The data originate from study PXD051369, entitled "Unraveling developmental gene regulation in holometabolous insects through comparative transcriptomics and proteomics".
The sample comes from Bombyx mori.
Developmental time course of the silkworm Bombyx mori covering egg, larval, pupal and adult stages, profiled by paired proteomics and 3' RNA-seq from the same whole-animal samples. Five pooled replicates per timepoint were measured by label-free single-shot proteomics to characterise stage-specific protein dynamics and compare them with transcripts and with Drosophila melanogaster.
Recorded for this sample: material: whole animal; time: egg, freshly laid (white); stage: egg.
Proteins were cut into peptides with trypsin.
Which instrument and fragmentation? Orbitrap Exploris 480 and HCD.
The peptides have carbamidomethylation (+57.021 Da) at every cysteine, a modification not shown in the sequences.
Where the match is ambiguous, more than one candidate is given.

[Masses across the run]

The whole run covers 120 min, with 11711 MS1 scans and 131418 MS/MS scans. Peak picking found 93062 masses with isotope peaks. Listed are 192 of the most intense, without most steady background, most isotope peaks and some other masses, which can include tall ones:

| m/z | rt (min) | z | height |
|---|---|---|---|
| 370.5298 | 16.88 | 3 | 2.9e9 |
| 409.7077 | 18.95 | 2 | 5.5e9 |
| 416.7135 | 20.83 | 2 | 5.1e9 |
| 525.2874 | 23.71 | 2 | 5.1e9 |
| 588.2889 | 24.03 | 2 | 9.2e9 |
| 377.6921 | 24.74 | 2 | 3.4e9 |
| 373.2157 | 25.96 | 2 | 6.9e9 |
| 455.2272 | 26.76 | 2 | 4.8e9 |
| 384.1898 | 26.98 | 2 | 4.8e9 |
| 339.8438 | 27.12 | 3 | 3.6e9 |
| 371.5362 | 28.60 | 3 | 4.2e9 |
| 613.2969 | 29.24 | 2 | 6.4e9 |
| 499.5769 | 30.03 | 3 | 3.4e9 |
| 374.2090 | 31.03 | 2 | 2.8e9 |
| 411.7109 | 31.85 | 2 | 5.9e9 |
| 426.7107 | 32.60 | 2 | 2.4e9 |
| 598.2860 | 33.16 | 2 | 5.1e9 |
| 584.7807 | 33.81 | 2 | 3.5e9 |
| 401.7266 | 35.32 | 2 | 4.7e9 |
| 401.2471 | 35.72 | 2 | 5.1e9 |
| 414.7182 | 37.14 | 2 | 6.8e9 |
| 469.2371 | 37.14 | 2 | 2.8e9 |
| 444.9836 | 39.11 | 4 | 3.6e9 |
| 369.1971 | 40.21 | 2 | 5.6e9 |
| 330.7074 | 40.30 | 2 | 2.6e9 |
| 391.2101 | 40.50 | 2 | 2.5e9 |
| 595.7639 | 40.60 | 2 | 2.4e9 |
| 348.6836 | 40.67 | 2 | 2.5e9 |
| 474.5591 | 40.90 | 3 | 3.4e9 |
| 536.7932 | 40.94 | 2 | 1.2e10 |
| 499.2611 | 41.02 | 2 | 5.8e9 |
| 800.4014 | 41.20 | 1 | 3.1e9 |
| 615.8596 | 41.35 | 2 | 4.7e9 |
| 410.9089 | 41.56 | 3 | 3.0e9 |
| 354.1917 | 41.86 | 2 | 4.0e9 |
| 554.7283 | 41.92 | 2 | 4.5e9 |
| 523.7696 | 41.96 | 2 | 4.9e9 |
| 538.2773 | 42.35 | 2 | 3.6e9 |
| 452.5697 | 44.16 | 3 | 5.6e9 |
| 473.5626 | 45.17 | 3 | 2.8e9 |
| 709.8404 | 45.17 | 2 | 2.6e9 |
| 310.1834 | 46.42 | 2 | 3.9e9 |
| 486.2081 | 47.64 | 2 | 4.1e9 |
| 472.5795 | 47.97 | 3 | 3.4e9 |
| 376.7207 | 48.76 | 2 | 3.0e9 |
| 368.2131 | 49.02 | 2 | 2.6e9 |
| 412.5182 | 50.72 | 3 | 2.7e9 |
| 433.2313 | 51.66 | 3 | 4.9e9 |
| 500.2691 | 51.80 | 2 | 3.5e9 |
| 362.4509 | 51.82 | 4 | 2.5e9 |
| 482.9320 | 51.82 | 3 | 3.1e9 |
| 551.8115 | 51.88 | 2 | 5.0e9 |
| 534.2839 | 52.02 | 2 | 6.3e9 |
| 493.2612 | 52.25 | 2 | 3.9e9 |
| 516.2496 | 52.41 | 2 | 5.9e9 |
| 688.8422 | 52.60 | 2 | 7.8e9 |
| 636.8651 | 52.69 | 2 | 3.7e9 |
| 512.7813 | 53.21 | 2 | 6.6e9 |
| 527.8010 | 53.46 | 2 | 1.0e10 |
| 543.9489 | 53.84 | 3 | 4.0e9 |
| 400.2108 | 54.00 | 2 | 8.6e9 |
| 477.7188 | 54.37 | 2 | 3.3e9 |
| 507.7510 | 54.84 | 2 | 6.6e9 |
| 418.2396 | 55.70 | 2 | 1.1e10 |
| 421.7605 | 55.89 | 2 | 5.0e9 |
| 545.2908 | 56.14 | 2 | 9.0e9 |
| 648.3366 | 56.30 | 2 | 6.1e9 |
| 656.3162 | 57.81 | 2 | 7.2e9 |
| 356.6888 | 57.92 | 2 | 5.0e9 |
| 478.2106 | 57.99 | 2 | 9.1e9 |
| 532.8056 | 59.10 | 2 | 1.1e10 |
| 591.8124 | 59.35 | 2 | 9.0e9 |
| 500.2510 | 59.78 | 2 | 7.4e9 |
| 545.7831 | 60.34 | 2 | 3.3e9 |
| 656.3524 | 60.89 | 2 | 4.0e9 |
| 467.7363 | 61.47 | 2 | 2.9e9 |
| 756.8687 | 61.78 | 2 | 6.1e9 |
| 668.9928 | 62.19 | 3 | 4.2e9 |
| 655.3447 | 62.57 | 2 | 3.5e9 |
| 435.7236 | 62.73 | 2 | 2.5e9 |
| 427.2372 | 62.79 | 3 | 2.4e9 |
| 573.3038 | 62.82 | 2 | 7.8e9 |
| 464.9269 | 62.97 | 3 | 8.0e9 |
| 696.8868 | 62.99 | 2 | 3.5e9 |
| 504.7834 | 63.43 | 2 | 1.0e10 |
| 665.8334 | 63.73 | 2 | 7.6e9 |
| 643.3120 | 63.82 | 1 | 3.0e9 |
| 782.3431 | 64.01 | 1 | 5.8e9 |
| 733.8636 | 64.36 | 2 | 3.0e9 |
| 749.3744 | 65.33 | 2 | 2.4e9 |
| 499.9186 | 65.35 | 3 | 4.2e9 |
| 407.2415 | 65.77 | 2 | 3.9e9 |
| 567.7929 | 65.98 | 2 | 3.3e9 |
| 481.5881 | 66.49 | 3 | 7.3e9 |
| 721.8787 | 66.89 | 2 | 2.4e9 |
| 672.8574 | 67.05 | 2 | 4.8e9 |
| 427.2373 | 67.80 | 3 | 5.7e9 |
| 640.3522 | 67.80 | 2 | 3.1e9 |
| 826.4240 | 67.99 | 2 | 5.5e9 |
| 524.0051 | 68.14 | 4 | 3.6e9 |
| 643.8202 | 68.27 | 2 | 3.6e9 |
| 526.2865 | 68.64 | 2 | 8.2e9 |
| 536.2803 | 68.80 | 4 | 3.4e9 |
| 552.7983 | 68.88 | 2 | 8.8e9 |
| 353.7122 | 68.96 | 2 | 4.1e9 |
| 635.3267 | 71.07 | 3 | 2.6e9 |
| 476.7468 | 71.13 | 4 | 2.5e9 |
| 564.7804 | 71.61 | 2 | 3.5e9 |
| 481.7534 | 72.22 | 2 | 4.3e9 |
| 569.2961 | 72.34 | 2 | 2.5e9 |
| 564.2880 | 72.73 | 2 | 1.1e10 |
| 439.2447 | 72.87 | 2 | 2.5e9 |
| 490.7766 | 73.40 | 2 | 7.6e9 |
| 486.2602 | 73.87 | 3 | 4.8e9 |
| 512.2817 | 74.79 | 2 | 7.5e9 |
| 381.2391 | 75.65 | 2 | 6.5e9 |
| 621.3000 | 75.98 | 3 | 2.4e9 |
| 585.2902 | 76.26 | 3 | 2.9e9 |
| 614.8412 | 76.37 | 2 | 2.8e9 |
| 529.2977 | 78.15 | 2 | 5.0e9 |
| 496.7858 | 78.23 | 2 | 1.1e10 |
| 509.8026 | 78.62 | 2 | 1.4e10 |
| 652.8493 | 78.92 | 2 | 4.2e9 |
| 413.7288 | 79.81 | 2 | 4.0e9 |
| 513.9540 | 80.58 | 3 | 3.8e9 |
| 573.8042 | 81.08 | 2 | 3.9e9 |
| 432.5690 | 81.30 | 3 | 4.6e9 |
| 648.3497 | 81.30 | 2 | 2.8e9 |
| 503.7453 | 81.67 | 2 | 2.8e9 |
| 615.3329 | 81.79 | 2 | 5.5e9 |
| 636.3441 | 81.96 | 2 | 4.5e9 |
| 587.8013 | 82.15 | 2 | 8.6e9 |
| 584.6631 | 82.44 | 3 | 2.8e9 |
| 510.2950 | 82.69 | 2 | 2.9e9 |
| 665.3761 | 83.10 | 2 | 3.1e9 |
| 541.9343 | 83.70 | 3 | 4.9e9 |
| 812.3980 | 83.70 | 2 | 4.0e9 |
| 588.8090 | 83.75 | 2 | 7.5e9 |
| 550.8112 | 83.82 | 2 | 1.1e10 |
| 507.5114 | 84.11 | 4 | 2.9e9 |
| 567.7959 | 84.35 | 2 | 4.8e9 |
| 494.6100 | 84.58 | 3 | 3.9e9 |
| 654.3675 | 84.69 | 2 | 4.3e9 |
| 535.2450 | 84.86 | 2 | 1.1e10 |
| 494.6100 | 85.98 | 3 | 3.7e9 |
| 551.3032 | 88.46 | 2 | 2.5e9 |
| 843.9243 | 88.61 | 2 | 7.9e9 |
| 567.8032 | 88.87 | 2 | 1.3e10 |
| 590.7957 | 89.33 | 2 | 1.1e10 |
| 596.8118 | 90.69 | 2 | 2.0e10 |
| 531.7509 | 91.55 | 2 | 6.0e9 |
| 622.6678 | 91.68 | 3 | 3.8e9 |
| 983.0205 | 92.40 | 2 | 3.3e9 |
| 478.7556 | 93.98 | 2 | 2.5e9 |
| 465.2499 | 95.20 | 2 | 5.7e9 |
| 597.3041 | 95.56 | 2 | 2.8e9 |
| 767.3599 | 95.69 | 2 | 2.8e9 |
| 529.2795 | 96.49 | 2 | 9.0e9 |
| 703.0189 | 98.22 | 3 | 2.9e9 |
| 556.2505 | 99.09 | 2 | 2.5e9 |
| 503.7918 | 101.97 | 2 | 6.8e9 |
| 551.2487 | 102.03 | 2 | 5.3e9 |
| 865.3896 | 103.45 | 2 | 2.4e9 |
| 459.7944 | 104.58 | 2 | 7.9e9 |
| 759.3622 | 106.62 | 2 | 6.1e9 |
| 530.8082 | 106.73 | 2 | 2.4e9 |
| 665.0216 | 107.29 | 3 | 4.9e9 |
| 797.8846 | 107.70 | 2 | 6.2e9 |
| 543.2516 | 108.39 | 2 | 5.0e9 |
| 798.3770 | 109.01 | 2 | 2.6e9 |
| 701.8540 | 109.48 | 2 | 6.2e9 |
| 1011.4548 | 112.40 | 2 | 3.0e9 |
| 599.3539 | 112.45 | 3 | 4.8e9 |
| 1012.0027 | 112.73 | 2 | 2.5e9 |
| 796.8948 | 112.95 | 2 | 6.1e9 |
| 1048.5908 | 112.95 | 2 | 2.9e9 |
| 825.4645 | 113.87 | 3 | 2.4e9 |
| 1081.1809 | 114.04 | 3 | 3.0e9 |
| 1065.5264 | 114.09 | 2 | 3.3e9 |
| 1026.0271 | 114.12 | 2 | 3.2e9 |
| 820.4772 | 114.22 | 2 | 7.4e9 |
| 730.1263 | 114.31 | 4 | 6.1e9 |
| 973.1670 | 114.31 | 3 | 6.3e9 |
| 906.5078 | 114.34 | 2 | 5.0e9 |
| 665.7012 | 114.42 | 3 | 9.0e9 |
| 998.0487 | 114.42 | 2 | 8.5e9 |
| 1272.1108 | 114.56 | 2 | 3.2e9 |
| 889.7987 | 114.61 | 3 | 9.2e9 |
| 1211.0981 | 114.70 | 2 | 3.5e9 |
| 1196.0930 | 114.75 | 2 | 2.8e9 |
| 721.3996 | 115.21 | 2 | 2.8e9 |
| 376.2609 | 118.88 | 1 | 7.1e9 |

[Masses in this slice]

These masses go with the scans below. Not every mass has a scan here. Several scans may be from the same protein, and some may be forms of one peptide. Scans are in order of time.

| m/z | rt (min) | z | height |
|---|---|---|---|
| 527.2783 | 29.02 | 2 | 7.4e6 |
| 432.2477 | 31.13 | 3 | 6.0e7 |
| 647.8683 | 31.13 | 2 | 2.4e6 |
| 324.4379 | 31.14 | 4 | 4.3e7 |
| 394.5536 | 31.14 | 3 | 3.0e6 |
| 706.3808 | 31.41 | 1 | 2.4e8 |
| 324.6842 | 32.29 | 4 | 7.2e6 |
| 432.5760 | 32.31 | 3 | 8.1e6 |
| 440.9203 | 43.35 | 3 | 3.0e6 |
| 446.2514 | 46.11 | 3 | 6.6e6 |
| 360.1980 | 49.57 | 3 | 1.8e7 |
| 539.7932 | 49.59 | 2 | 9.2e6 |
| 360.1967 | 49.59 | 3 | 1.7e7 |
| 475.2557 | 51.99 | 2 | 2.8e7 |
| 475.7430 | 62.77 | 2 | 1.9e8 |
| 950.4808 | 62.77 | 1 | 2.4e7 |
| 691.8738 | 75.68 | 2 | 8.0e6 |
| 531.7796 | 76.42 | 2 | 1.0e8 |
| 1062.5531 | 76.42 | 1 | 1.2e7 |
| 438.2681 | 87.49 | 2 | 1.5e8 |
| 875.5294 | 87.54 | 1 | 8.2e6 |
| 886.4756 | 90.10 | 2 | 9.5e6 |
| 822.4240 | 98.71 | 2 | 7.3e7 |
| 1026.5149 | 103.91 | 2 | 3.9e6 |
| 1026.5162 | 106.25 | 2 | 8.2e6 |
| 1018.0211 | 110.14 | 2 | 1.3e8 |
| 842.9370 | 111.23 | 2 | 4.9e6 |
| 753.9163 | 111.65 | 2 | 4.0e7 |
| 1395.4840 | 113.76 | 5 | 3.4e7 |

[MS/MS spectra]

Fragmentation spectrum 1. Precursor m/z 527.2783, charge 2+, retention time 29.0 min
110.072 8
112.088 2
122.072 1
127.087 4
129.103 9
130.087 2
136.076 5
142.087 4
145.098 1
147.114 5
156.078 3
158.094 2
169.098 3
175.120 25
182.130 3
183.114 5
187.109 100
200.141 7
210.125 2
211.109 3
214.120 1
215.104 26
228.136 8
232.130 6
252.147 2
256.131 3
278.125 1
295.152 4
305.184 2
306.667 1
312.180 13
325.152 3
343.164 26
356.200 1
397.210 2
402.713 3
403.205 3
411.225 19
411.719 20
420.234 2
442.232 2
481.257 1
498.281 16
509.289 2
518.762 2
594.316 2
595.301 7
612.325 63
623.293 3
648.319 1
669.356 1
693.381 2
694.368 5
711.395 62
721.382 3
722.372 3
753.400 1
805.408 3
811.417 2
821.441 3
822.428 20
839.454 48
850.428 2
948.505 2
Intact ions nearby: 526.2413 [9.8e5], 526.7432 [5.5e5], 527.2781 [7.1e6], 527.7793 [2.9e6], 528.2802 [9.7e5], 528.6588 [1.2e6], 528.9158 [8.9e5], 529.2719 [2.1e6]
What it could be:
- DVQVNSVHR [almost certain]
From: Hemolymph juvenile hormone binding protein (A0A8R1WFH9)
Peak annotations: imm(H) 110.072; imm(R-NH3) 112.088; y1-NH3 158.094; y1 175.120; a2 187.109; int VQ-CO 200.141; int VN 214.120; b2 215.104; int VQ 228.136; y2-NH3 295.152; y5++ 306.667; y2 312.180; b3-H2O 325.152; b3 343.164; y6++ 356.200; y7-H2O++ 411.225; y7-NH3++ 411.719; y7++ 420.234; b4 442.232; y4-NH3 481.257; y4 498.281; p-NH3++ 518.762; y5-H2O 594.316; y5-NH3 595.301; y5 612.325; y6-H2O 693.381; y6-NH3 694.368; y6 711.395; y7-H2O 821.441; y7-NH3 822.428; y7 839.454

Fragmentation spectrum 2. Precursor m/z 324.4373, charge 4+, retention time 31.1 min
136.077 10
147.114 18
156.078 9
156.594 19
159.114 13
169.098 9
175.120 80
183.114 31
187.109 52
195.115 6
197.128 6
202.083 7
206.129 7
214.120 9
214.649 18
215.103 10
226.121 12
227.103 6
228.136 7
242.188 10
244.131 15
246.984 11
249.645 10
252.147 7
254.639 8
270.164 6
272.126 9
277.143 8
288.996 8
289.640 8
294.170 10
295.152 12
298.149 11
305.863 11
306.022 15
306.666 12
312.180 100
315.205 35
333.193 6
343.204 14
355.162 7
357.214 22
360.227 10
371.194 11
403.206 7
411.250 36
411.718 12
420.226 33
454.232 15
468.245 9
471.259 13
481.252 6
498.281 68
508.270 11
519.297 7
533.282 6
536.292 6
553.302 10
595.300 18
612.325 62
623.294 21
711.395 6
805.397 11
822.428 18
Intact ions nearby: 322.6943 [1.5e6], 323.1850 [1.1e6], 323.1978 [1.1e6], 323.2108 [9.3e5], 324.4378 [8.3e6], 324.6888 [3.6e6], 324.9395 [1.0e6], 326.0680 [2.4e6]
Against scan 1, the neutral mass is about 241.18 Da heavier. Recurring here: scan 1's y1, y2, y4, y5, y5++, y6 and y7++.
What it could be:
- IKDVQVNSVHR [almost certain]
From: Hemolymph juvenile hormone binding protein (A0A8R1WFH9)
Peak annotations: y2++ 156.594; int SV-CO 159.114; int SV-H2O 169.098; y1 175.120; int SV 187.109; int NS 202.083; y3++ 206.129; int VN 214.120; int DV 215.103; int VQ 228.136; b2 242.188; int KD 244.131; y4++ 249.645; y2-H2O 294.170; y2-NH3 295.152; y5++ 306.666; y2 312.180; b3 357.214; y3 411.250; y7-NH3++ 411.718; y7++ 420.226; int KDVQ 471.259; y4-NH3 481.252; y4 498.281; y5-NH3 595.300; y5 612.325; y6 711.395; y7-NH3 822.428

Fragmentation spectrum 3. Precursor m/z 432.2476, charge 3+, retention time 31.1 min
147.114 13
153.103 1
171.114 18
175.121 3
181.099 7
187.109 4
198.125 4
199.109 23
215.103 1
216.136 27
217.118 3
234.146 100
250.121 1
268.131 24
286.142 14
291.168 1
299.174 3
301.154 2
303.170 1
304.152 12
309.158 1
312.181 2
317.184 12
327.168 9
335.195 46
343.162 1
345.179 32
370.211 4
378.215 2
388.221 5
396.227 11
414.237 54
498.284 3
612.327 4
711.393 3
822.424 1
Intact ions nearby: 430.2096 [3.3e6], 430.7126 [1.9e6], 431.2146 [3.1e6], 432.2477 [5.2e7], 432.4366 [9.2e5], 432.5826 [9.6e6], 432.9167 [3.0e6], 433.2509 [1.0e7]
The same neutral mass as scan 2, in a different charge state and at about the same time. Shared peaks include scan 2's y1, y2, y4, y5 and y6.
What it could be:
- IKDVQVNSVHR [highly likely]
From: Hemolymph juvenile hormone binding protein (A0A8R1WFH9)
Peak annotations: y1 175.121; y2 312.181; y4 498.284; y5 612.327; y6 711.393; y7-NH3 822.424

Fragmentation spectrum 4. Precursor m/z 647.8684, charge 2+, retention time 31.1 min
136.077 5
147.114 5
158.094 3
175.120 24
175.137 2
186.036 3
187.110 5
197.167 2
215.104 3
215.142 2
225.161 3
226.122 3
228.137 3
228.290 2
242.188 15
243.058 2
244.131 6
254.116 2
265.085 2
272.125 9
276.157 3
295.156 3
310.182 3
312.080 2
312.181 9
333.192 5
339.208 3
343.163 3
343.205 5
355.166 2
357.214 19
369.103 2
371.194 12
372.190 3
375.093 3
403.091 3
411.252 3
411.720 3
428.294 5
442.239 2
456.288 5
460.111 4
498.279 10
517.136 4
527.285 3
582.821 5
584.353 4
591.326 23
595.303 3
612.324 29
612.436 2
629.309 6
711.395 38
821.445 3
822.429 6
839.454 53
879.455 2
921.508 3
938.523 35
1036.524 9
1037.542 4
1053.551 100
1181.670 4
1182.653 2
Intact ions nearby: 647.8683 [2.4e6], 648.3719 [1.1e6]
Same neutral mass as scan 3, in a different charge state and at about the same time. Shared peaks include scan 3's y1, y2, y4, y5 and y6.
What it could be:
- IKDVQVNSVHR [almost certain]
From: Hemolymph juvenile hormone binding protein (A0A8R1WFH9)
Peak annotations: y1-NH3 158.094; y1 175.120; int SV 187.110; int DV 215.104; b2-NH3 225.161; int VQ 228.137; b2 242.188; int KD 244.131; y2-NH3 295.156; y2 312.181; b3-H2O 339.208; int DVQ 343.163; b3 357.214; y3 411.252; y7-NH3++ 411.720; b4 456.288; y4 498.279; y9++ 527.285; y10-NH3++ 582.821; b5 584.353; y10++ 591.326; y5-NH3 595.303; y5 612.324; y6 711.395; y7-H2O 821.445; y7-NH3 822.429; y7 839.454; y8-NH3 921.508; y8 938.523; y9-NH3 1036.524; y9 1053.551

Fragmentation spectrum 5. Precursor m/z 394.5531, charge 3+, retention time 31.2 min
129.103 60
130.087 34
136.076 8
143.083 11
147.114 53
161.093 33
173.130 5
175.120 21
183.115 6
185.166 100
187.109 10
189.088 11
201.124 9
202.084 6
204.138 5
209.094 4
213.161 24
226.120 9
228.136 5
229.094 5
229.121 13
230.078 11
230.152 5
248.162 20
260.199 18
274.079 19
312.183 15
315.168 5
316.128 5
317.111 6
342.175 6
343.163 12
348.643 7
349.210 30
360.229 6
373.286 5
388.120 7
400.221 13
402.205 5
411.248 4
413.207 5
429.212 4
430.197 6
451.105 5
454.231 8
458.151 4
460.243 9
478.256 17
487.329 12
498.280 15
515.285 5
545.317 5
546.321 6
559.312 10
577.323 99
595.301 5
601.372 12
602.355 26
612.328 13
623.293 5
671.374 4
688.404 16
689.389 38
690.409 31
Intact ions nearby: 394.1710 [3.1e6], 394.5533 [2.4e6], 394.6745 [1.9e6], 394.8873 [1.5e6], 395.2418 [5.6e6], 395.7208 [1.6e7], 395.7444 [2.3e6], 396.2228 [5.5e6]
Against scan 2, the neutral mass is about 113.08 Da lighter. The two peak together, so the shorter may have broken off the longer in the ion source. Recurring here: that scan's y1, y2, y3, y4 and y5.
What it could be:
- KDVQVNSVHR [highly likely]
From: Hemolymph juvenile hormone binding protein (A0A8R1WFH9)
Peak annotations: y1 175.120; b2-H2O 226.120; y2 312.183; y3 411.248; b4-NH3 454.231; y4 498.280; y5-NH3 595.301; y5 612.328

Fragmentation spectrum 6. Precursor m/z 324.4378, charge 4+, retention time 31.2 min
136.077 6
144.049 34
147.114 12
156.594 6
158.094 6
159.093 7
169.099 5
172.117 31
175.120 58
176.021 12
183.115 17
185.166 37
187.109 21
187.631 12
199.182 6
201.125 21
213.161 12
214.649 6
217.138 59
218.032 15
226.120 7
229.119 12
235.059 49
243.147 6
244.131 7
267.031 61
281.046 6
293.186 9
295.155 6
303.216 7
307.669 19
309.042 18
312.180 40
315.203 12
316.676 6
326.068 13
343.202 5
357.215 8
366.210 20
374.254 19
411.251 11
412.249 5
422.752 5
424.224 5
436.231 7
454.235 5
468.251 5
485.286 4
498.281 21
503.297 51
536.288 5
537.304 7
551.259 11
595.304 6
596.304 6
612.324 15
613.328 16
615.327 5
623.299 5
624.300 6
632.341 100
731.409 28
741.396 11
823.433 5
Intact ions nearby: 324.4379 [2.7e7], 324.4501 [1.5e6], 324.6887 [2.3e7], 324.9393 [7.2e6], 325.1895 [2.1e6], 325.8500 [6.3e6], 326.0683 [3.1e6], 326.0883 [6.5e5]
Same neutral mass as scan 4, in a different charge state and at about the same time. Shared peaks include scan 4's b3, y1, y2, y3, y4 and y5.
What it could be:
- IKDVQVNSVHR [almost certain]
From: Hemolymph juvenile hormone binding protein (A0A8R1WFH9)
Peak annotations: y2++ 156.594; y1-NH3 158.094; y1 175.120; y2-NH3 295.155; y2 312.180; b3 357.215; y3 411.251; y4 498.281; y5-NH3 595.304; y5 612.324

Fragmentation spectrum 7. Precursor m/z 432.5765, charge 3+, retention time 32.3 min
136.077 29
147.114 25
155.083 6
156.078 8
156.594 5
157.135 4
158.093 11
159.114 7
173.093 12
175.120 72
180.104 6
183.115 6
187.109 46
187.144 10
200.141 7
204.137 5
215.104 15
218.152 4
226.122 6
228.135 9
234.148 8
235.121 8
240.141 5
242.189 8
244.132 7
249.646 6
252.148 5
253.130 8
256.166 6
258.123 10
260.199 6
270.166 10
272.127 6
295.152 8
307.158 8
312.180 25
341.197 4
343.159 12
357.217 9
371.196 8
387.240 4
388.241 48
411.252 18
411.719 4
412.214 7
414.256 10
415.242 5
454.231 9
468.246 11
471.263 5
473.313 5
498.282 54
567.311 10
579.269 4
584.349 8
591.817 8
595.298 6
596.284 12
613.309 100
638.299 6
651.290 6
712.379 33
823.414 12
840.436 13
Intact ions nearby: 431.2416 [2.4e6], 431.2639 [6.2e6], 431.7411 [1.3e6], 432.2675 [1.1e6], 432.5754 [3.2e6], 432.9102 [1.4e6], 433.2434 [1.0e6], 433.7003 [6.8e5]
Relative to scan 4, the neutral mass is about 0.99 Da heavier. Recurring here: scan 4's b2, b3, b5, y1, y2, y3 and y4. Shifted by that mass, divided by the ion's charge: scan 4's y5 to 613.309, y6 to 712.379, y7 to 840.436, y10++ to 591.817.
What it could be:
- IKDVQVN(deam)SVHR [almost certain]
From: Hemolymph juvenile hormone binding protein (A0A8R1WFH9)
Peak annotations: y2++ 156.594; y1-NH3 158.093; int SV-CO 159.114; y1 175.120; int SV 187.109; int VQ-CO 200.141; int DV 215.104; int VQ 228.135; b2 242.189; int KD 244.132; y4++ 249.646; y2-NH3 295.152; y5++ 307.158; y2 312.180; b3 357.217; y3 411.252; y7-H2O++ 411.719; y7-NH3++ 412.214; int KDVQ 471.263; y4 498.282; b5-NH3 567.311; b5 584.349; y10++ 591.817; y5-H2O 595.298; y5-NH3 596.284; y5 613.309; y6 712.379; y7-NH3 823.414; y7 840.436

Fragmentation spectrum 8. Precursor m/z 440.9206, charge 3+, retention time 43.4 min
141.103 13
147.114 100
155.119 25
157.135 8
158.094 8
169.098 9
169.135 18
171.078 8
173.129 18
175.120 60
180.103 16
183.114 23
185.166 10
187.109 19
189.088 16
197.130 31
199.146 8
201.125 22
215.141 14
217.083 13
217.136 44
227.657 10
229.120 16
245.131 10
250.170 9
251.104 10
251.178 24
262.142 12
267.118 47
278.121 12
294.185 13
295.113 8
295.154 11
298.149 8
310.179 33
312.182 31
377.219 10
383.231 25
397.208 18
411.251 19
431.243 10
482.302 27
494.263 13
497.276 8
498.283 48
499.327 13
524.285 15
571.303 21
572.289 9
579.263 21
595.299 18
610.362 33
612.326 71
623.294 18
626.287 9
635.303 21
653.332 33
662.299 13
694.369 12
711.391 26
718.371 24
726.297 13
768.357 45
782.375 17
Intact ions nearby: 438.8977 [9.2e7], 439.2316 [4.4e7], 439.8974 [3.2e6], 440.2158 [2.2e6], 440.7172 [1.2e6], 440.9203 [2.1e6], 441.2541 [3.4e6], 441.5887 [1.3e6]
Against scan 4, this peptide measures about 26.02 Da heavier. Shared peaks include scan 4's y1, y2, y3, y4, y5 and y6. Moved by the same mass: scan 4's b3 to 383.231, b4 to 482.302, b5 to 610.362.
What it could be:
- (+26)-IKDVQVNSVHR [highly likely]
From: Hemolymph juvenile hormone binding protein (A0A8R1WFH9)
Peak annotations: y1-NH3 158.094; y1 175.120; b3-H2O++ 183.114; b2-NH3 251.178; y2-NH3 295.154; y5-NH3++ 298.149; y2 312.182; b3 383.231; y3 411.251; b4 482.302; y4 498.283; y5-NH3 595.299; b5 610.362; y5 612.326; y6-NH3 694.369; y6 711.391

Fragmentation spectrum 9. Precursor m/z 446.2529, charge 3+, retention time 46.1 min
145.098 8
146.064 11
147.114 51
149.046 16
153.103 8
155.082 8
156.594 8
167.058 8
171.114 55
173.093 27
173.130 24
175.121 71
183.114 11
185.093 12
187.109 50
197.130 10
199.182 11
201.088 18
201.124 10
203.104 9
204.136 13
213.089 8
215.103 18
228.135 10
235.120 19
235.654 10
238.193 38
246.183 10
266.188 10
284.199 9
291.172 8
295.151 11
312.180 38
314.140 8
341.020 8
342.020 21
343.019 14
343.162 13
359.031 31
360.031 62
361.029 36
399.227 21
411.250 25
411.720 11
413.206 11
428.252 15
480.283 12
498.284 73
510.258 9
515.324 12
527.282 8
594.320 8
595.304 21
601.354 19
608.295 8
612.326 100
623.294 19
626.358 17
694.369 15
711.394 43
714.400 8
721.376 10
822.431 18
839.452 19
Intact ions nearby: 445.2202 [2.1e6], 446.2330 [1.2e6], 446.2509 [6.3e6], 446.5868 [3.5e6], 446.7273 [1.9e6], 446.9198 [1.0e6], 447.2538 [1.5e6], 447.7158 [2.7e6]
Compared with scan 4, this peptide measures about 42.01 Da heavier. Shared peaks include scan 4's y1, y2, y3, y4, y5, y6 and y9++. Shifted by that mass: scan 4's b2 to 284.199, b3 to 399.227, b5 to 626.358.
What it could be:
- (ac)-IKDVQVNSVHR [more likely than not]
- IK(ac)DVQVNSVHR [less likely]
From: Hemolymph juvenile hormone binding protein (A0A8R1WFH9)
Peak annotations under the best match: y2++ 156.594; y1 175.121; int SV 187.109; int DV 215.103; int VQ 228.135; b2-H2O 266.188; b2 284.199; y2-NH3 295.151; y2 312.180; int DVQ 343.162; b3 399.227; y3 411.250; b7-NH3++ 411.720; b4-H2O 480.283; y4 498.284; y9++ 527.282; y5-H2O 594.320; y5-NH3 595.304; y5 612.326; b5 626.358; y6-NH3 694.369; y6 711.394

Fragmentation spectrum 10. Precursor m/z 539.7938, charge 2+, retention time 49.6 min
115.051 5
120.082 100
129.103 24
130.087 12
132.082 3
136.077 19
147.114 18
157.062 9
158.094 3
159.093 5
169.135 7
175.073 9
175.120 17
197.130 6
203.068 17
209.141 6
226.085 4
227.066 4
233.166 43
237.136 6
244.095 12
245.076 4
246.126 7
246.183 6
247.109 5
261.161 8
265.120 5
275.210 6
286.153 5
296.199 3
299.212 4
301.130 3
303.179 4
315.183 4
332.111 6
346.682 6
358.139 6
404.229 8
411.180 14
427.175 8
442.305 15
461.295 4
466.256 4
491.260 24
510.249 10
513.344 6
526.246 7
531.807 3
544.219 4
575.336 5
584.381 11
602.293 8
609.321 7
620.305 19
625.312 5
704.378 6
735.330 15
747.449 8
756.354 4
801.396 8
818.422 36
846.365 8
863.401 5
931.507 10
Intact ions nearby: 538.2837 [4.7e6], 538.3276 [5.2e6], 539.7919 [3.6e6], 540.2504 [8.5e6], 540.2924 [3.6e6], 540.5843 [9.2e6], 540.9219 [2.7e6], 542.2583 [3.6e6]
What it could be:
- FLNENWKK [highly likely]
From: Hemolymph juvenile hormone binding protein (A0A8R1WFH9)
Peak annotations: imm(F) 120.082; y1-H2O 129.103; y1-NH3 130.087; y1 147.114; imm(W) 159.093; a2 233.166; b2 261.161; y2 275.210; int NEN 358.139; y3 461.295; y7++ 466.256; int NENW 544.219; y4 575.336; y5 704.378; y6-NH3 801.396; y6 818.422; y7 931.507
Likely interfering peptide: SWHVVM(ox)QDESTQR, charge 3, m/z 540.25; its peaks: y1 175.120; y2 303.179; y3 404.229; b3 411.180; y4 491.260; b4 510.249; b5 609.321; y5 620.305; y6 735.330; b6 756.354

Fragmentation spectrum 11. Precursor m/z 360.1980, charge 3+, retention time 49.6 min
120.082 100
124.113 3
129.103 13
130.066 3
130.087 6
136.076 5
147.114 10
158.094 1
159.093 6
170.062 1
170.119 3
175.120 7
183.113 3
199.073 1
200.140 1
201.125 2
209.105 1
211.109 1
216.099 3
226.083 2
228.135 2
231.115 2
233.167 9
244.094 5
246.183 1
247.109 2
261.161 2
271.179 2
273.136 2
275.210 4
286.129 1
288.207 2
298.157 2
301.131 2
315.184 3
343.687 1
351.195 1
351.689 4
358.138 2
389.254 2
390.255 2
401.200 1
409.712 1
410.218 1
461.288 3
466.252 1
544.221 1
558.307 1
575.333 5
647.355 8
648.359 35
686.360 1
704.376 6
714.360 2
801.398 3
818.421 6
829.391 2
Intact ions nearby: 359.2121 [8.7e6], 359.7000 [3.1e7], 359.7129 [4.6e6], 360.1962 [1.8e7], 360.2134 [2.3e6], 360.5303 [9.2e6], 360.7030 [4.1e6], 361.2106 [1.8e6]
The same neutral mass as scan 10, in a different charge state and at about the same time. The peaks in common include that scan's b2, y1, y2, y3, y4, y5, y6 and y7++.
What it could be:
- FLNENWKK [almost certain]
From: Hemolymph juvenile hormone binding protein (A0A8R1WFH9)
Peak annotations: imm(F) 120.082; y1-H2O 129.103; y1-NH3 130.087; y1 147.114; imm(W) 159.093; int LN-CO 200.140; int NE-CO 216.099; int NE-H2O 226.083; int LN 228.135; a2 233.167; int NE 244.094; b2 261.161; int NW-CO 273.136; y2 275.210; int NW 301.131; int WK 315.184; y5-H2O++ 343.687; int NEN 358.138; y6-NH3++ 401.200; y6++ 409.712; y6++ isotope 410.218; y3 461.288; y7++ 466.252; int NENW 544.221; y4-NH3 558.307; y4 575.333; y5-H2O 686.360; y5 704.376; y6-NH3 801.398; y6 818.421

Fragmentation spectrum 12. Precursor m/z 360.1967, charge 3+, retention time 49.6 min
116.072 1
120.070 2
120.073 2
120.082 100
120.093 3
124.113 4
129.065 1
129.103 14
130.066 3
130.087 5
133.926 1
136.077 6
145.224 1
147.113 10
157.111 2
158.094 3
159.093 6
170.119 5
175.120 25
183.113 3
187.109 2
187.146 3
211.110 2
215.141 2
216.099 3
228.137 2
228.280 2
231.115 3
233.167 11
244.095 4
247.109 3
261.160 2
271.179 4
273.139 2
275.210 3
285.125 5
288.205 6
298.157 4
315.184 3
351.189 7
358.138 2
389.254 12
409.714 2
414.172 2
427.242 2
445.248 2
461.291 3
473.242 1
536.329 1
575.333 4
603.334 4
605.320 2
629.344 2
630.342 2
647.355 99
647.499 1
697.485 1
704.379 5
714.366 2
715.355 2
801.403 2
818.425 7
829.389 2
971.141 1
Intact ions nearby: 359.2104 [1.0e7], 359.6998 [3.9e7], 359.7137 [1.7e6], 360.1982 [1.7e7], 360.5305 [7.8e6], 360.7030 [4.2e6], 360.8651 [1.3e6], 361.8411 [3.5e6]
The same precursor as scan 11 and at about the same time. The peaks in common include that scan's b2, y1, y2, y3, y4, y5, y6 and y6++.
What it could be:
- FLNENWKK [almost certain]
From: Hemolymph juvenile hormone binding protein (A0A8R1WFH9)
Peak annotations: imm(F) 120.082; y1-H2O 129.103; y1-NH3 130.087; y1 147.113; imm(W) 159.093; a2 233.167; b2 261.160; y2 275.210; int NEN 358.138; y6++ 409.714; y3 461.291; y4 575.333; y5 704.379; y6-NH3 801.403; y6 818.425

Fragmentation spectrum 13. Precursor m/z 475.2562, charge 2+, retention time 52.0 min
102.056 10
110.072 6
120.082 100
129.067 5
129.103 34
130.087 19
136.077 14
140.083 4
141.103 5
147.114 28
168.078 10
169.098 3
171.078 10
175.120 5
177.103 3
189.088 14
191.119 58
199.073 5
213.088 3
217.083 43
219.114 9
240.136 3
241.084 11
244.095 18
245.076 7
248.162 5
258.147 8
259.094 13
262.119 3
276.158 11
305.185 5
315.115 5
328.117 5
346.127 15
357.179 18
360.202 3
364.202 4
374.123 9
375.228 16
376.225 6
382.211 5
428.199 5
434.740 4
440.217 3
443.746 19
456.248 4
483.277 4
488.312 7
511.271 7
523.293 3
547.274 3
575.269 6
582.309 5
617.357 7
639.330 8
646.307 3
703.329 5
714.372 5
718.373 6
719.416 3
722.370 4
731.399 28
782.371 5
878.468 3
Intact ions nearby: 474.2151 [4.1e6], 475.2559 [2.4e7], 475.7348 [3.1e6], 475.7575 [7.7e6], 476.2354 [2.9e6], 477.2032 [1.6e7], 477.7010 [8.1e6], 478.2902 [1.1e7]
What it could be:
- AFNEIVEK [almost certain]
From: Alcohol dehydrogenase (101745470, A0A8R2AH85)
Peak annotations: imm(E) 102.056; imm(F) 120.082; y1-H2O 129.103; y1-NH3 130.087; y1 147.114; a2 191.119; b2 219.114; int NE 244.095; y2-H2O 258.147; int FN 262.119; y2 276.158; int NEI 357.179; y3 375.228; int NEIV 456.248; y4 488.312; y5 617.357; y6-NH3 714.372; y6 731.399; y7 878.468

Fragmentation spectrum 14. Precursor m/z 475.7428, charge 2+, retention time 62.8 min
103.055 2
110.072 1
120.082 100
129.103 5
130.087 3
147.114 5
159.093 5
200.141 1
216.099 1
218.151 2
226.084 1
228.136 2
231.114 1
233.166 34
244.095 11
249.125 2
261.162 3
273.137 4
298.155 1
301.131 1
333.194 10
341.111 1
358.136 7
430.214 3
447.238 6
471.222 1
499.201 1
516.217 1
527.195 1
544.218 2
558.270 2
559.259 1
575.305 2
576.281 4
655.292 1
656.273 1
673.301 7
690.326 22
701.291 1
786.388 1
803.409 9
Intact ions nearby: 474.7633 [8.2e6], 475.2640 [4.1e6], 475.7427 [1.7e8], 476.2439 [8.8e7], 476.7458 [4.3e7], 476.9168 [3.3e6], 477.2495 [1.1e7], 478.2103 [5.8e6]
Against scan 12, this peptide measures about 128.10 Da lighter. Shared peaks include scan 12's b2 and y1. Moved by the same mass: scan 12's y3 to 333.194 (y2 here), y4 to 447.238 (y3 here), y5 to 576.281 (y4 here), y6 to 690.326 (y5 here).
What it could be:
- FLNENWK [almost certain]
From: Hemolymph juvenile hormone binding protein (A0A8R1WFH9)
Peak annotations: imm(F) 120.082; y1-H2O 129.103; y1-NH3 130.087; y1 147.114; imm(W) 159.093; int LN-CO 200.141; int NE-CO 216.099; int NE-H2O 226.084; int LN 228.136; a2 233.166; int NE 244.095; b2 261.162; int NW-CO 273.137; int NW 301.131; y2 333.194; int NEN 358.136; y3-NH3 430.214; y3 447.238; int LNEN 471.222; int NENW 544.218; y4-H2O 558.270; y4-NH3 559.259; y4 576.281; y5-NH3 673.301; y5 690.326; y6-NH3 786.388; y6 803.409

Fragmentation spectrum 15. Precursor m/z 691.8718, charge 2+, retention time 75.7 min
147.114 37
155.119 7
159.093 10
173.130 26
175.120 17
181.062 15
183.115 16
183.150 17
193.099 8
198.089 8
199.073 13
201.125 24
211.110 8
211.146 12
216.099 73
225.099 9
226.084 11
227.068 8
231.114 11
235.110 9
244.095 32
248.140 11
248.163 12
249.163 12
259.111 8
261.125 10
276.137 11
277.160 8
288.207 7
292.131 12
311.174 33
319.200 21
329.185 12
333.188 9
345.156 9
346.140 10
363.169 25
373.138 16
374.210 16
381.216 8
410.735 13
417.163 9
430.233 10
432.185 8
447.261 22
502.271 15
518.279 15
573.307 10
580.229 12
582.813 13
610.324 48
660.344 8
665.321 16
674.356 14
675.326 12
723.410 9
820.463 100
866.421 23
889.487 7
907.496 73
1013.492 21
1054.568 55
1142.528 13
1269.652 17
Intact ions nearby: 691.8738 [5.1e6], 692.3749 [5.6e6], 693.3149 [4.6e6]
What it could be:
- ISQFSPIYQATK [almost certain]
From: Alcohol dehydrogenase (101745470, A0A8R2AH85)
Peak annotations: y1 147.114; a2 173.130; b2-H2O 183.115; int PI-CO 183.150; int SQ-H2O 198.089; b2 201.125; int PI 211.146; int SQ 216.099; int FS 235.110; int QF-CO 248.140; y2 248.163; int QF 276.137; int YQ 292.131; b3-H2O 311.174; y3 319.200; b3 329.185; int SQF-H2O 345.156; int SQF 363.169; int PIY 374.210; y7++ 410.735; y4-NH3 430.233; y4 447.261; int PIYQ 502.271; int PIYQA 573.307; y10-H2O++ 582.813; y5 610.324; b6 660.344; int PIYQAT 674.356; y6 723.410; y7 820.463; y8-H2O 889.487; y8 907.496; y9 1054.568; y11 1269.652

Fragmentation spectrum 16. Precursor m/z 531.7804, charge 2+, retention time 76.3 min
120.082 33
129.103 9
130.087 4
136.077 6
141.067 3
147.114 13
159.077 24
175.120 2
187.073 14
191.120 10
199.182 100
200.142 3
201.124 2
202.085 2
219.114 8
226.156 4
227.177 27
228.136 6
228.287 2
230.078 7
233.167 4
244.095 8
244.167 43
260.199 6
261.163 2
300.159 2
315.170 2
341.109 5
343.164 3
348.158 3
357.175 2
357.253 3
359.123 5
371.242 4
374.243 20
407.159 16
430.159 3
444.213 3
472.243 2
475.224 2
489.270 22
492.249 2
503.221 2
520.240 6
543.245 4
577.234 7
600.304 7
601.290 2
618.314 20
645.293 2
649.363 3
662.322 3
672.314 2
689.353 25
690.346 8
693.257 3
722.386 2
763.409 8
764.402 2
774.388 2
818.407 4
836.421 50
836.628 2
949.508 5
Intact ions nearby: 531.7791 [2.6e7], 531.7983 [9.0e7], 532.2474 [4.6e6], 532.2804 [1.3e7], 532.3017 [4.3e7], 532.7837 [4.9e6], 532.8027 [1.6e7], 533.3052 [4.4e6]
What it could be:
- DALNEYIPK [almost certain]
From: Hemolymph juvenile hormone binding protein (A0A8R1WFH9)
Peak annotations: y1-H2O 129.103; y1-NH3 130.087; imm(Y) 136.077; y1 147.114; a2 159.077; b2 187.073; y2-H2O 226.156; y2 244.167; b3 300.159; y3 357.253; int NEY 407.159; b5 543.245; y5 649.363; y6 763.409

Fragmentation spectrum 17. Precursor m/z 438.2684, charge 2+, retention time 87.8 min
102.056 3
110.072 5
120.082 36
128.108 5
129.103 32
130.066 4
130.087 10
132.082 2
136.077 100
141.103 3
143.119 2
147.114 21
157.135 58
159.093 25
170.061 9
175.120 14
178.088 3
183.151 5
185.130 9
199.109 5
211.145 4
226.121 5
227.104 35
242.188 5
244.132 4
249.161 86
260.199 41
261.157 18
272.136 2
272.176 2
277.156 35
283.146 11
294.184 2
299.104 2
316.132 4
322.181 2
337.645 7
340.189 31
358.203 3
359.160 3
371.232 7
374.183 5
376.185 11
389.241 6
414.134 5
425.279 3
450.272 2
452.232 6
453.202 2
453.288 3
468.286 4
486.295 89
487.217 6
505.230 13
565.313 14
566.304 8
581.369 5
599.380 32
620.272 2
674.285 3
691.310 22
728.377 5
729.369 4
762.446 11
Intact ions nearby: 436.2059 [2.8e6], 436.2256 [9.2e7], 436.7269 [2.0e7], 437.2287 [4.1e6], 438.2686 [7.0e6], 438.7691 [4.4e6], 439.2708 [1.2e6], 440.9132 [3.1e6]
What it could be:
- LYIPELK [almost certain]
From: Hemolymph juvenile hormone binding protein (A0A8R1WFH9)
Peak annotations: imm(E) 102.056; y1-H2O 129.103; y1-NH3 130.087; imm(Y) 136.077; y1 147.114; int IP-CO 183.151; int PE-CO 199.109; int IP 211.145; int PE 227.104; y2-H2O 242.188; a2 249.161; y2 260.199; b2 277.156; int IPE-H2O 322.181; int IPE 340.189; y3-H2O 371.232; y3 389.241; y4-H2O 468.286; y4 486.295; y5-H2O 581.369; y5 599.380; y6 762.446

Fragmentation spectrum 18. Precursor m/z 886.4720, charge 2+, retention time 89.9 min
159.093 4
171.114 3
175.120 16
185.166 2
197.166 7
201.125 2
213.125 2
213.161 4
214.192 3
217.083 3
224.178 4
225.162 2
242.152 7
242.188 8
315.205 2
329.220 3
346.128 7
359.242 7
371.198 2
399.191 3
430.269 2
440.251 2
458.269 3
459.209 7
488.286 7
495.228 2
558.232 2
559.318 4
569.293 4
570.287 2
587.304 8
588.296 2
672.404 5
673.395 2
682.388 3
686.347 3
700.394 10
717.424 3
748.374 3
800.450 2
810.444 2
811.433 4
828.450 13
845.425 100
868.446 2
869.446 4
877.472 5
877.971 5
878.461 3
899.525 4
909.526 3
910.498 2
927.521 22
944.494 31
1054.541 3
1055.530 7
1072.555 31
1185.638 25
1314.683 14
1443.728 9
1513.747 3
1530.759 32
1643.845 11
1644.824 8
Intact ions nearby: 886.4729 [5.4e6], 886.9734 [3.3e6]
What it could be:
- KLSEELQVPMEEALR [almost certain]
From: Hemolymph juvenile hormone binding protein (A0A8R1WFH9)
Peak annotations: y1 175.120; int LS 201.125; a2 214.192; int SE 217.083; b2-H2O 224.178; b2-NH3 225.162; int LQ 242.152; b2 242.188; b3 329.220; int SEE 346.128; y3 359.242; int ELQ 371.198; a4 430.269; b4-H2O 440.251; b4 458.269; int LSEE 459.209; y4 488.286; b5-H2O 569.293; b5-NH3 570.287; b5 587.304; b6-H2O 682.388; b6 700.394; y6 748.374; b7-H2O 810.444; b7-NH3 811.433; b7 828.450; y7 845.425; p-H2O++ 877.472; p-H2O++ isotope 877.971; a8 899.525; b8-NH3 910.498; b8 927.521; y8 944.494; y9-H2O 1054.541; y9-NH3 1055.530; y9 1072.555; y10 1185.638; y11 1314.683; y12 1443.728; y13 1530.759; y14 1643.845

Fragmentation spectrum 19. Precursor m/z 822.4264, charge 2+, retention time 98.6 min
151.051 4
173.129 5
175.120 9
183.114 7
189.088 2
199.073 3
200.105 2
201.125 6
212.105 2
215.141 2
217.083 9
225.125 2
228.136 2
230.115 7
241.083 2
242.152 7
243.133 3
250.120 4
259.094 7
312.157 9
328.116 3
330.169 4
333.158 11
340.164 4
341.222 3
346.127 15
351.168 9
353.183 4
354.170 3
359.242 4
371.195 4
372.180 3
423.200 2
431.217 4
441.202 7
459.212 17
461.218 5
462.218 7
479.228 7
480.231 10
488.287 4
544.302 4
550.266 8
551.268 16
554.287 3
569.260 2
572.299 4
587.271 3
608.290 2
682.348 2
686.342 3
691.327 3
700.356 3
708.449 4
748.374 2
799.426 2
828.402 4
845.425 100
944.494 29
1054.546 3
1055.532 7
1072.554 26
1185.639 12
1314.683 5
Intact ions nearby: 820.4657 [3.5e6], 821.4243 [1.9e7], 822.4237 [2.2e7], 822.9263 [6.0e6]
Against scan 18, the neutral mass is about 128.09 Da lighter. Shared peaks include scan 18's y3, y4, y6, y7, y8, y9, y10 and y11. Shifted by that mass: scan 18's b3 to 201.125 (b2 here), b4 to 330.169 (b3 here), b5 to 459.212 (b4 here), b6 to 572.299 (b5 here), b7 to 700.356 (b6 here).
What it could be:
- LSEELQVPMEEALR [almost certain]
From: Hemolymph juvenile hormone binding protein (A0A8R1WFH9)
Peak annotations: a2 173.129; y1 175.120; b2-H2O 183.114; int SE-CO 189.088; int SE-H2O 199.073; b2 201.125; int SE 217.083; int QV 228.136; int EE-H2O 241.083; int LQ 242.152; int EE 259.094; b3-H2O 312.157; int SEE-H2O 328.116; b3 330.169; int LQV 341.222; int SEE 346.127; int ELQ-H2O 353.183; int EEL-H2O 354.170; y3 359.242; int ELQ 371.195; int EEL 372.180; a4 431.217; b4-H2O 441.202; b4 459.212; y4 488.287; a5 544.302; b5-H2O 554.287; b5 572.299; b6-H2O 682.348; b6 700.356; y6 748.374; b7 799.426; y7-NH3 828.402; y7 845.425; y8 944.494; y9-H2O 1054.546; y9-NH3 1055.532; y9 1072.554; y10 1185.639; y11 1314.683

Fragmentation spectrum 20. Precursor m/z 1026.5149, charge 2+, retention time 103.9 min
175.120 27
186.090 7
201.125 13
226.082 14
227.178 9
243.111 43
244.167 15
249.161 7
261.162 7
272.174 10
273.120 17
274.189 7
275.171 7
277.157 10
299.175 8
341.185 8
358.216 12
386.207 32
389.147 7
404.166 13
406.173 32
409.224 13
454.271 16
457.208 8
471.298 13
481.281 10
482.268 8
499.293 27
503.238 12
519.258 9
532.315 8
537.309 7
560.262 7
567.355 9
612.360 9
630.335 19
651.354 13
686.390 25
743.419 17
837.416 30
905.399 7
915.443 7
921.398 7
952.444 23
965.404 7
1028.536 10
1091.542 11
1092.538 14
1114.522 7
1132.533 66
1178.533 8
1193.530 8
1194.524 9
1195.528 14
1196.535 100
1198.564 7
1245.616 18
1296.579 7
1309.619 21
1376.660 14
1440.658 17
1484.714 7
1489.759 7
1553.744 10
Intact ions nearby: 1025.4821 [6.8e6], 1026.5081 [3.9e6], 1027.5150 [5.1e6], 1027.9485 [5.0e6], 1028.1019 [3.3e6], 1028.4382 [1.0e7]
What it could be:
- LSGQLLMLPM(ox)N(deam)GEGQFTAK [highly likely]
- LSGQLLMLP(ox)MN(deam)GEGQFTAK [less likely]
From: Hemolymph juvenile hormone binding protein (A0A8R1WFH9)
Peak annotations under the best match: b2 201.125; int SGQ 273.120; int GQL 299.175; int LLM 358.216; b4 386.207; a5 471.298; b5-H2O 481.281; b5-NH3 482.268; b5 499.293; y6 651.354; b7 743.419; y8 837.416; y9 952.444; y11-CH4SO 1132.533; y11-H2O 1178.533; y11 1196.535; y12-CH4SO 1245.616; y12 1309.619; y13-CH4SO 1376.660; y13 1440.658; y14 1553.744

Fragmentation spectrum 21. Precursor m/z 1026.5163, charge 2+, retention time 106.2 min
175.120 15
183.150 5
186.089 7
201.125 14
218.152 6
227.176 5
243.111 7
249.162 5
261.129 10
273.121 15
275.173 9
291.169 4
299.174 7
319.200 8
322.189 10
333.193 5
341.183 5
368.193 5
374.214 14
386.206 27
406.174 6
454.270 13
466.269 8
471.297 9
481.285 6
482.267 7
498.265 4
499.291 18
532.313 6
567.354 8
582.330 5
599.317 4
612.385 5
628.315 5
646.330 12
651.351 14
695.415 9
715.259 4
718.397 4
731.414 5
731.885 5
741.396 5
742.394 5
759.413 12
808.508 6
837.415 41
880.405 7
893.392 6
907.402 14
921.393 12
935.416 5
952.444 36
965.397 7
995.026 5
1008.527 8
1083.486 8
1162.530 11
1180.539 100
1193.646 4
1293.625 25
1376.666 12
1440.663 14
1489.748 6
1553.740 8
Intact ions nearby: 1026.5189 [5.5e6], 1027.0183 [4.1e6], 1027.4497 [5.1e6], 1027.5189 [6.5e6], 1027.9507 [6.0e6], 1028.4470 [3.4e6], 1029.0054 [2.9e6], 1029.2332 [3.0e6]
The same precursor as scan 20, but 2 min later. A modification may sit on another residue here, which would move the fragments between the two sites. Shared peaks include scan 20's b2, b4, b5, y6, y8, y9, y13 and y14.
What it could be:
- LSGQLLM(ox)LPMN(deam)GEGQFTAK [almost certain]
From: Hemolymph juvenile hormone binding protein (A0A8R1WFH9)
Peak annotations: int GQ 186.089; b2 201.125; y2 218.152; int LL 227.176; int LM(ox) 261.129; int SGQ 273.121; int GQL 299.174; y3 319.200; b4-H2O 368.193; int LLM(ox) 374.214; b4 386.206; y4 466.269; a5 471.297; b5-H2O 481.285; b5-NH3 482.267; b5 499.291; y6 651.351; b7-CH4SO 695.415; a7 731.414; b7-H2O 741.396; b7 759.413; y8 837.415; y9-NH3 935.416; y9 952.444; y10 1083.486; y11-H2O 1162.530; y11 1180.539; y12 1293.625; y13-CH4SO 1376.666; y13 1440.663; y14-CH4SO 1489.748; y14 1553.740

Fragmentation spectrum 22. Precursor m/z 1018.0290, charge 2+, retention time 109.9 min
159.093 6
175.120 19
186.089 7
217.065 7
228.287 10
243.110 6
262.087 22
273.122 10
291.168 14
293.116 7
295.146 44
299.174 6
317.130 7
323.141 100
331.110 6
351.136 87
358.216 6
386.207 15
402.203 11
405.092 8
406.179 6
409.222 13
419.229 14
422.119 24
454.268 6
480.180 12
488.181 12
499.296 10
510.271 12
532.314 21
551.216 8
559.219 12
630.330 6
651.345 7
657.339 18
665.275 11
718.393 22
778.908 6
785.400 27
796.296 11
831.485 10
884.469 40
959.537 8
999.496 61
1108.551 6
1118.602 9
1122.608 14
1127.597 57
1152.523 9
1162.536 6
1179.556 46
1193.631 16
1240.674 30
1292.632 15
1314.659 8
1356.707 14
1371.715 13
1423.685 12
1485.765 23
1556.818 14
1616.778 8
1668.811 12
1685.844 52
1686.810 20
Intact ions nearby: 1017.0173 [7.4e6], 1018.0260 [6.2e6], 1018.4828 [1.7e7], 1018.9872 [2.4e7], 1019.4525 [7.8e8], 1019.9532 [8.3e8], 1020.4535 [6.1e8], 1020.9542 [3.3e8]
Against scan 20, the neutral mass is about 16.97 Da lighter. Recurring here: that scan's b4, b5 and y6. Shifted by that mass: that scan's y11 to 1179.556, y12 to 1292.632, y13 to 1423.685.
What it could be:
- LSGQLLMLPMNGEGQFTAK [highly likely]
From: Hemolymph juvenile hormone binding protein (A0A8R1WFH9)
Peak annotations: b4 386.207; b5 499.296; y6 651.345; y11-NH3 1162.536; y11 1179.556; y12 1292.632; y13 1423.685

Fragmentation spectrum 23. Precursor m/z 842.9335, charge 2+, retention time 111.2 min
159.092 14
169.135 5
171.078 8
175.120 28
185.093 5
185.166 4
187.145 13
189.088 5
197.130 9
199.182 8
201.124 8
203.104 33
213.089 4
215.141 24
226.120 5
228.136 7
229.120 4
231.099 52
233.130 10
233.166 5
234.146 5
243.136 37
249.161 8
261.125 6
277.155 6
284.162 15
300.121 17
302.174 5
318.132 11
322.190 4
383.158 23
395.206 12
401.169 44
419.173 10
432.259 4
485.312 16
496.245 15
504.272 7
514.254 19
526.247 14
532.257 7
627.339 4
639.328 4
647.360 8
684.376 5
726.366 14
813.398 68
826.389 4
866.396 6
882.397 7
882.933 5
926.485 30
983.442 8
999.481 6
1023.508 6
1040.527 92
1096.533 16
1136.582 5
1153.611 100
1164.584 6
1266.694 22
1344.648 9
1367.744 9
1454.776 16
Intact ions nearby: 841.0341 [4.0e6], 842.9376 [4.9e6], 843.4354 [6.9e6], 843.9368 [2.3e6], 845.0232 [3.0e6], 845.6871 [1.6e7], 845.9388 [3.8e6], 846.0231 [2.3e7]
What it could be:
- TESTIINISSIMGYR [almost certain]
From: Alcohol dehydrogenase (101745470, A0A8R2AH85)
Peak annotations: int ST-H2O 171.078; y1 175.120; int TI-CO 187.145; int ST 189.088; int TI-H2O 197.130; int IS 201.124; a2 203.104; b2-H2O 213.089; int TI 215.141; int IN 228.136; b2 231.099; int STI-H2O 284.162; b3-H2O 300.121; int STI 302.174; b3 318.132; y3 395.206; b4-H2O 401.169; b5-H2O 514.254; y4 526.247; b6-H2O 627.339; y5 639.328; y12++ 684.376; y6 726.366; y7 813.398; y8 926.485; y9-NH3 1023.508; y9 1040.527; y10-NH3 1136.582; y10 1153.611; y11 1266.694; y12 1367.744; y13 1454.776

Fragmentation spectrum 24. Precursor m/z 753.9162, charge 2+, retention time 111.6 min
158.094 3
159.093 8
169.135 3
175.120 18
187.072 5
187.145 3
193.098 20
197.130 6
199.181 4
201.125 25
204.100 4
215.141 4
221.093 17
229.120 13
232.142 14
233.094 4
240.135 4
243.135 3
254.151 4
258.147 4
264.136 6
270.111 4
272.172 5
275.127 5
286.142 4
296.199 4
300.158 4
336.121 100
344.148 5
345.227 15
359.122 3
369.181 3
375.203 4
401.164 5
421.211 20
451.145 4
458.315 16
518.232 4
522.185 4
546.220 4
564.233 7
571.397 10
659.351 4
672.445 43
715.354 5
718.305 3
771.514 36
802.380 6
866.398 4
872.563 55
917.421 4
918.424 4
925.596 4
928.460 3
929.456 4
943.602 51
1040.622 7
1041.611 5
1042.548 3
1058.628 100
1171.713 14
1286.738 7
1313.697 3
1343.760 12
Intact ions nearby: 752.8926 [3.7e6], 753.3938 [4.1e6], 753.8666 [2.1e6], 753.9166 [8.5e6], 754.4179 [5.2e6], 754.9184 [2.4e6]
What it could be:
- YGDIDATVTIILGR [almost certain]
From: Hemolymph juvenile hormone binding protein (A0A8R1WFH9)
Peak annotations: y1-NH3 158.094; y1 175.120; int DA 187.072; int TI-CO 187.145; a2 193.098; int TI-H2O 197.130; int TV 201.125; int TI 215.141; b2 221.093; int DI 229.120; y2 232.142; int GDI 286.142; int IDA 300.158; b3 336.121; int DID 344.148; y3 345.227; y4 458.315; b5-H2O 546.220; b5 564.233; y5 571.397; y6 672.445; b7-H2O 718.305; y7 771.514; y8 872.563; b9-H2O 918.424; y9-H2O 925.596; y9 943.602; y10-H2O 1040.622; y10 1058.628; y11 1171.713; y12 1286.738; y13 1343.760

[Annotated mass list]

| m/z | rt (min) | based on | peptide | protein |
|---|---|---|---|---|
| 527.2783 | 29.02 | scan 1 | DVQVNSVHR | Hemolymph juvenile hormone binding protein (A0A8R1WFH9) |
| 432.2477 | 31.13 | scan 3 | IKDVQVNSVHR | Hemolymph juvenile hormone binding protein (A0A8R1WFH9) |
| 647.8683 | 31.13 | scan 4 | IKDVQVNSVHR | Hemolymph juvenile hormone binding protein (A0A8R1WFH9) |
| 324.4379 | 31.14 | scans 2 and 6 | IKDVQVNSVHR | Hemolymph juvenile hormone binding protein (A0A8R1WFH9) |
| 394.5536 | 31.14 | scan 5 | KDVQVNSVHR | Hemolymph juvenile hormone binding protein (A0A8R1WFH9) |
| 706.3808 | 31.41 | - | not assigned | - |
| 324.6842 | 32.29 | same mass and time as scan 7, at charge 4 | IKDVQVN(deam)SVHR | Hemolymph juvenile hormone binding protein (A0A8R1WFH9) |
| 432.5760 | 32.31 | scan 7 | IKDVQVN(deam)SVHR | Hemolymph juvenile hormone binding protein (A0A8R1WFH9) |
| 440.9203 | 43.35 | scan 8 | (+26)-IKDVQVNSVHR | Hemolymph juvenile hormone binding protein (A0A8R1WFH9) |
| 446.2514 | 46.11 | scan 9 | (ac)-IKDVQVNSVHR (site uncertain) | Hemolymph juvenile hormone binding protein (A0A8R1WFH9) |
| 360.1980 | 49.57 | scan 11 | FLNENWKK | Hemolymph juvenile hormone binding protein (A0A8R1WFH9) |
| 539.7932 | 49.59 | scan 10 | FLNENWKK | Hemolymph juvenile hormone binding protein (A0A8R1WFH9) |
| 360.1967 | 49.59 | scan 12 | FLNENWKK | Hemolymph juvenile hormone binding protein (A0A8R1WFH9) |
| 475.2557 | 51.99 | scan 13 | AFNEIVEK | Alcohol dehydrogenase (A0A8R2AH85) |
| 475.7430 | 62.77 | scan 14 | FLNENWK | Hemolymph juvenile hormone binding protein (A0A8R1WFH9) |
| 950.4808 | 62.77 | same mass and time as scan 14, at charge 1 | FLNENWK | Hemolymph juvenile hormone binding protein (A0A8R1WFH9) |
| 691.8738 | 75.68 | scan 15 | ISQFSPIYQATK | Alcohol dehydrogenase (A0A8R2AH85) |
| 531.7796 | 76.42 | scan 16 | DALNEYIPK | Hemolymph juvenile hormone binding protein (A0A8R1WFH9) |
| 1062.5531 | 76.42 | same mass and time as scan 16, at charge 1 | DALNEYIPK | Hemolymph juvenile hormone binding protein (A0A8R1WFH9) |
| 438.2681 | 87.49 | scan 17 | LYIPELK | Hemolymph juvenile hormone binding protein (A0A8R1WFH9) |
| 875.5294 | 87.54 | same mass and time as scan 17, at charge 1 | LYIPELK | Hemolymph juvenile hormone binding protein (A0A8R1WFH9) |
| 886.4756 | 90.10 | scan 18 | KLSEELQVPMEEALR | Hemolymph juvenile hormone binding protein (A0A8R1WFH9) |
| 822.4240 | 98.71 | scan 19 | LSEELQVPMEEALR | Hemolymph juvenile hormone binding protein (A0A8R1WFH9) |
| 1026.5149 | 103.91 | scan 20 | LSGQLLMLPM(ox)N(deam)GEGQFTAK (site uncertain) | Hemolymph juvenile hormone binding protein (A0A8R1WFH9) |
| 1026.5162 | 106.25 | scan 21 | LSGQLLM(ox)LPMN(deam)GEGQFTAK | Hemolymph juvenile hormone binding protein (A0A8R1WFH9) |
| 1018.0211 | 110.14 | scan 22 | LSGQLLMLPMNGEGQFTAK | Hemolymph juvenile hormone binding protein (A0A8R1WFH9) |
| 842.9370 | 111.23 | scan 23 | TESTIINISSIMGYR | Alcohol dehydrogenase (A0A8R2AH85) |
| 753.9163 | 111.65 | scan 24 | YGDIDATVTIILGR | Hemolymph juvenile hormone binding protein (A0A8R1WFH9) |
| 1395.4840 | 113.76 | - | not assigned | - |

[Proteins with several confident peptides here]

- Scans 1, 2, 3, 4, 5, 6, 7, 8, 9, 10, 11, 12, 14, 16, 17, 18, 19, 20, 21, 22 and 24: 11 peptides of Hemolymph juvenile hormone binding protein (A0A8R1WFH9). These scans cover residues 452-460, 509-519, 525-531, 538-570 and 615-636 of its 658 residues.
- Scans 13, 15 and 23: 3 peptides of Alcohol dehydrogenase (101745470, A0A8R2AH85). These scans cover residues 70-77 and 124-150 of its 247 residues.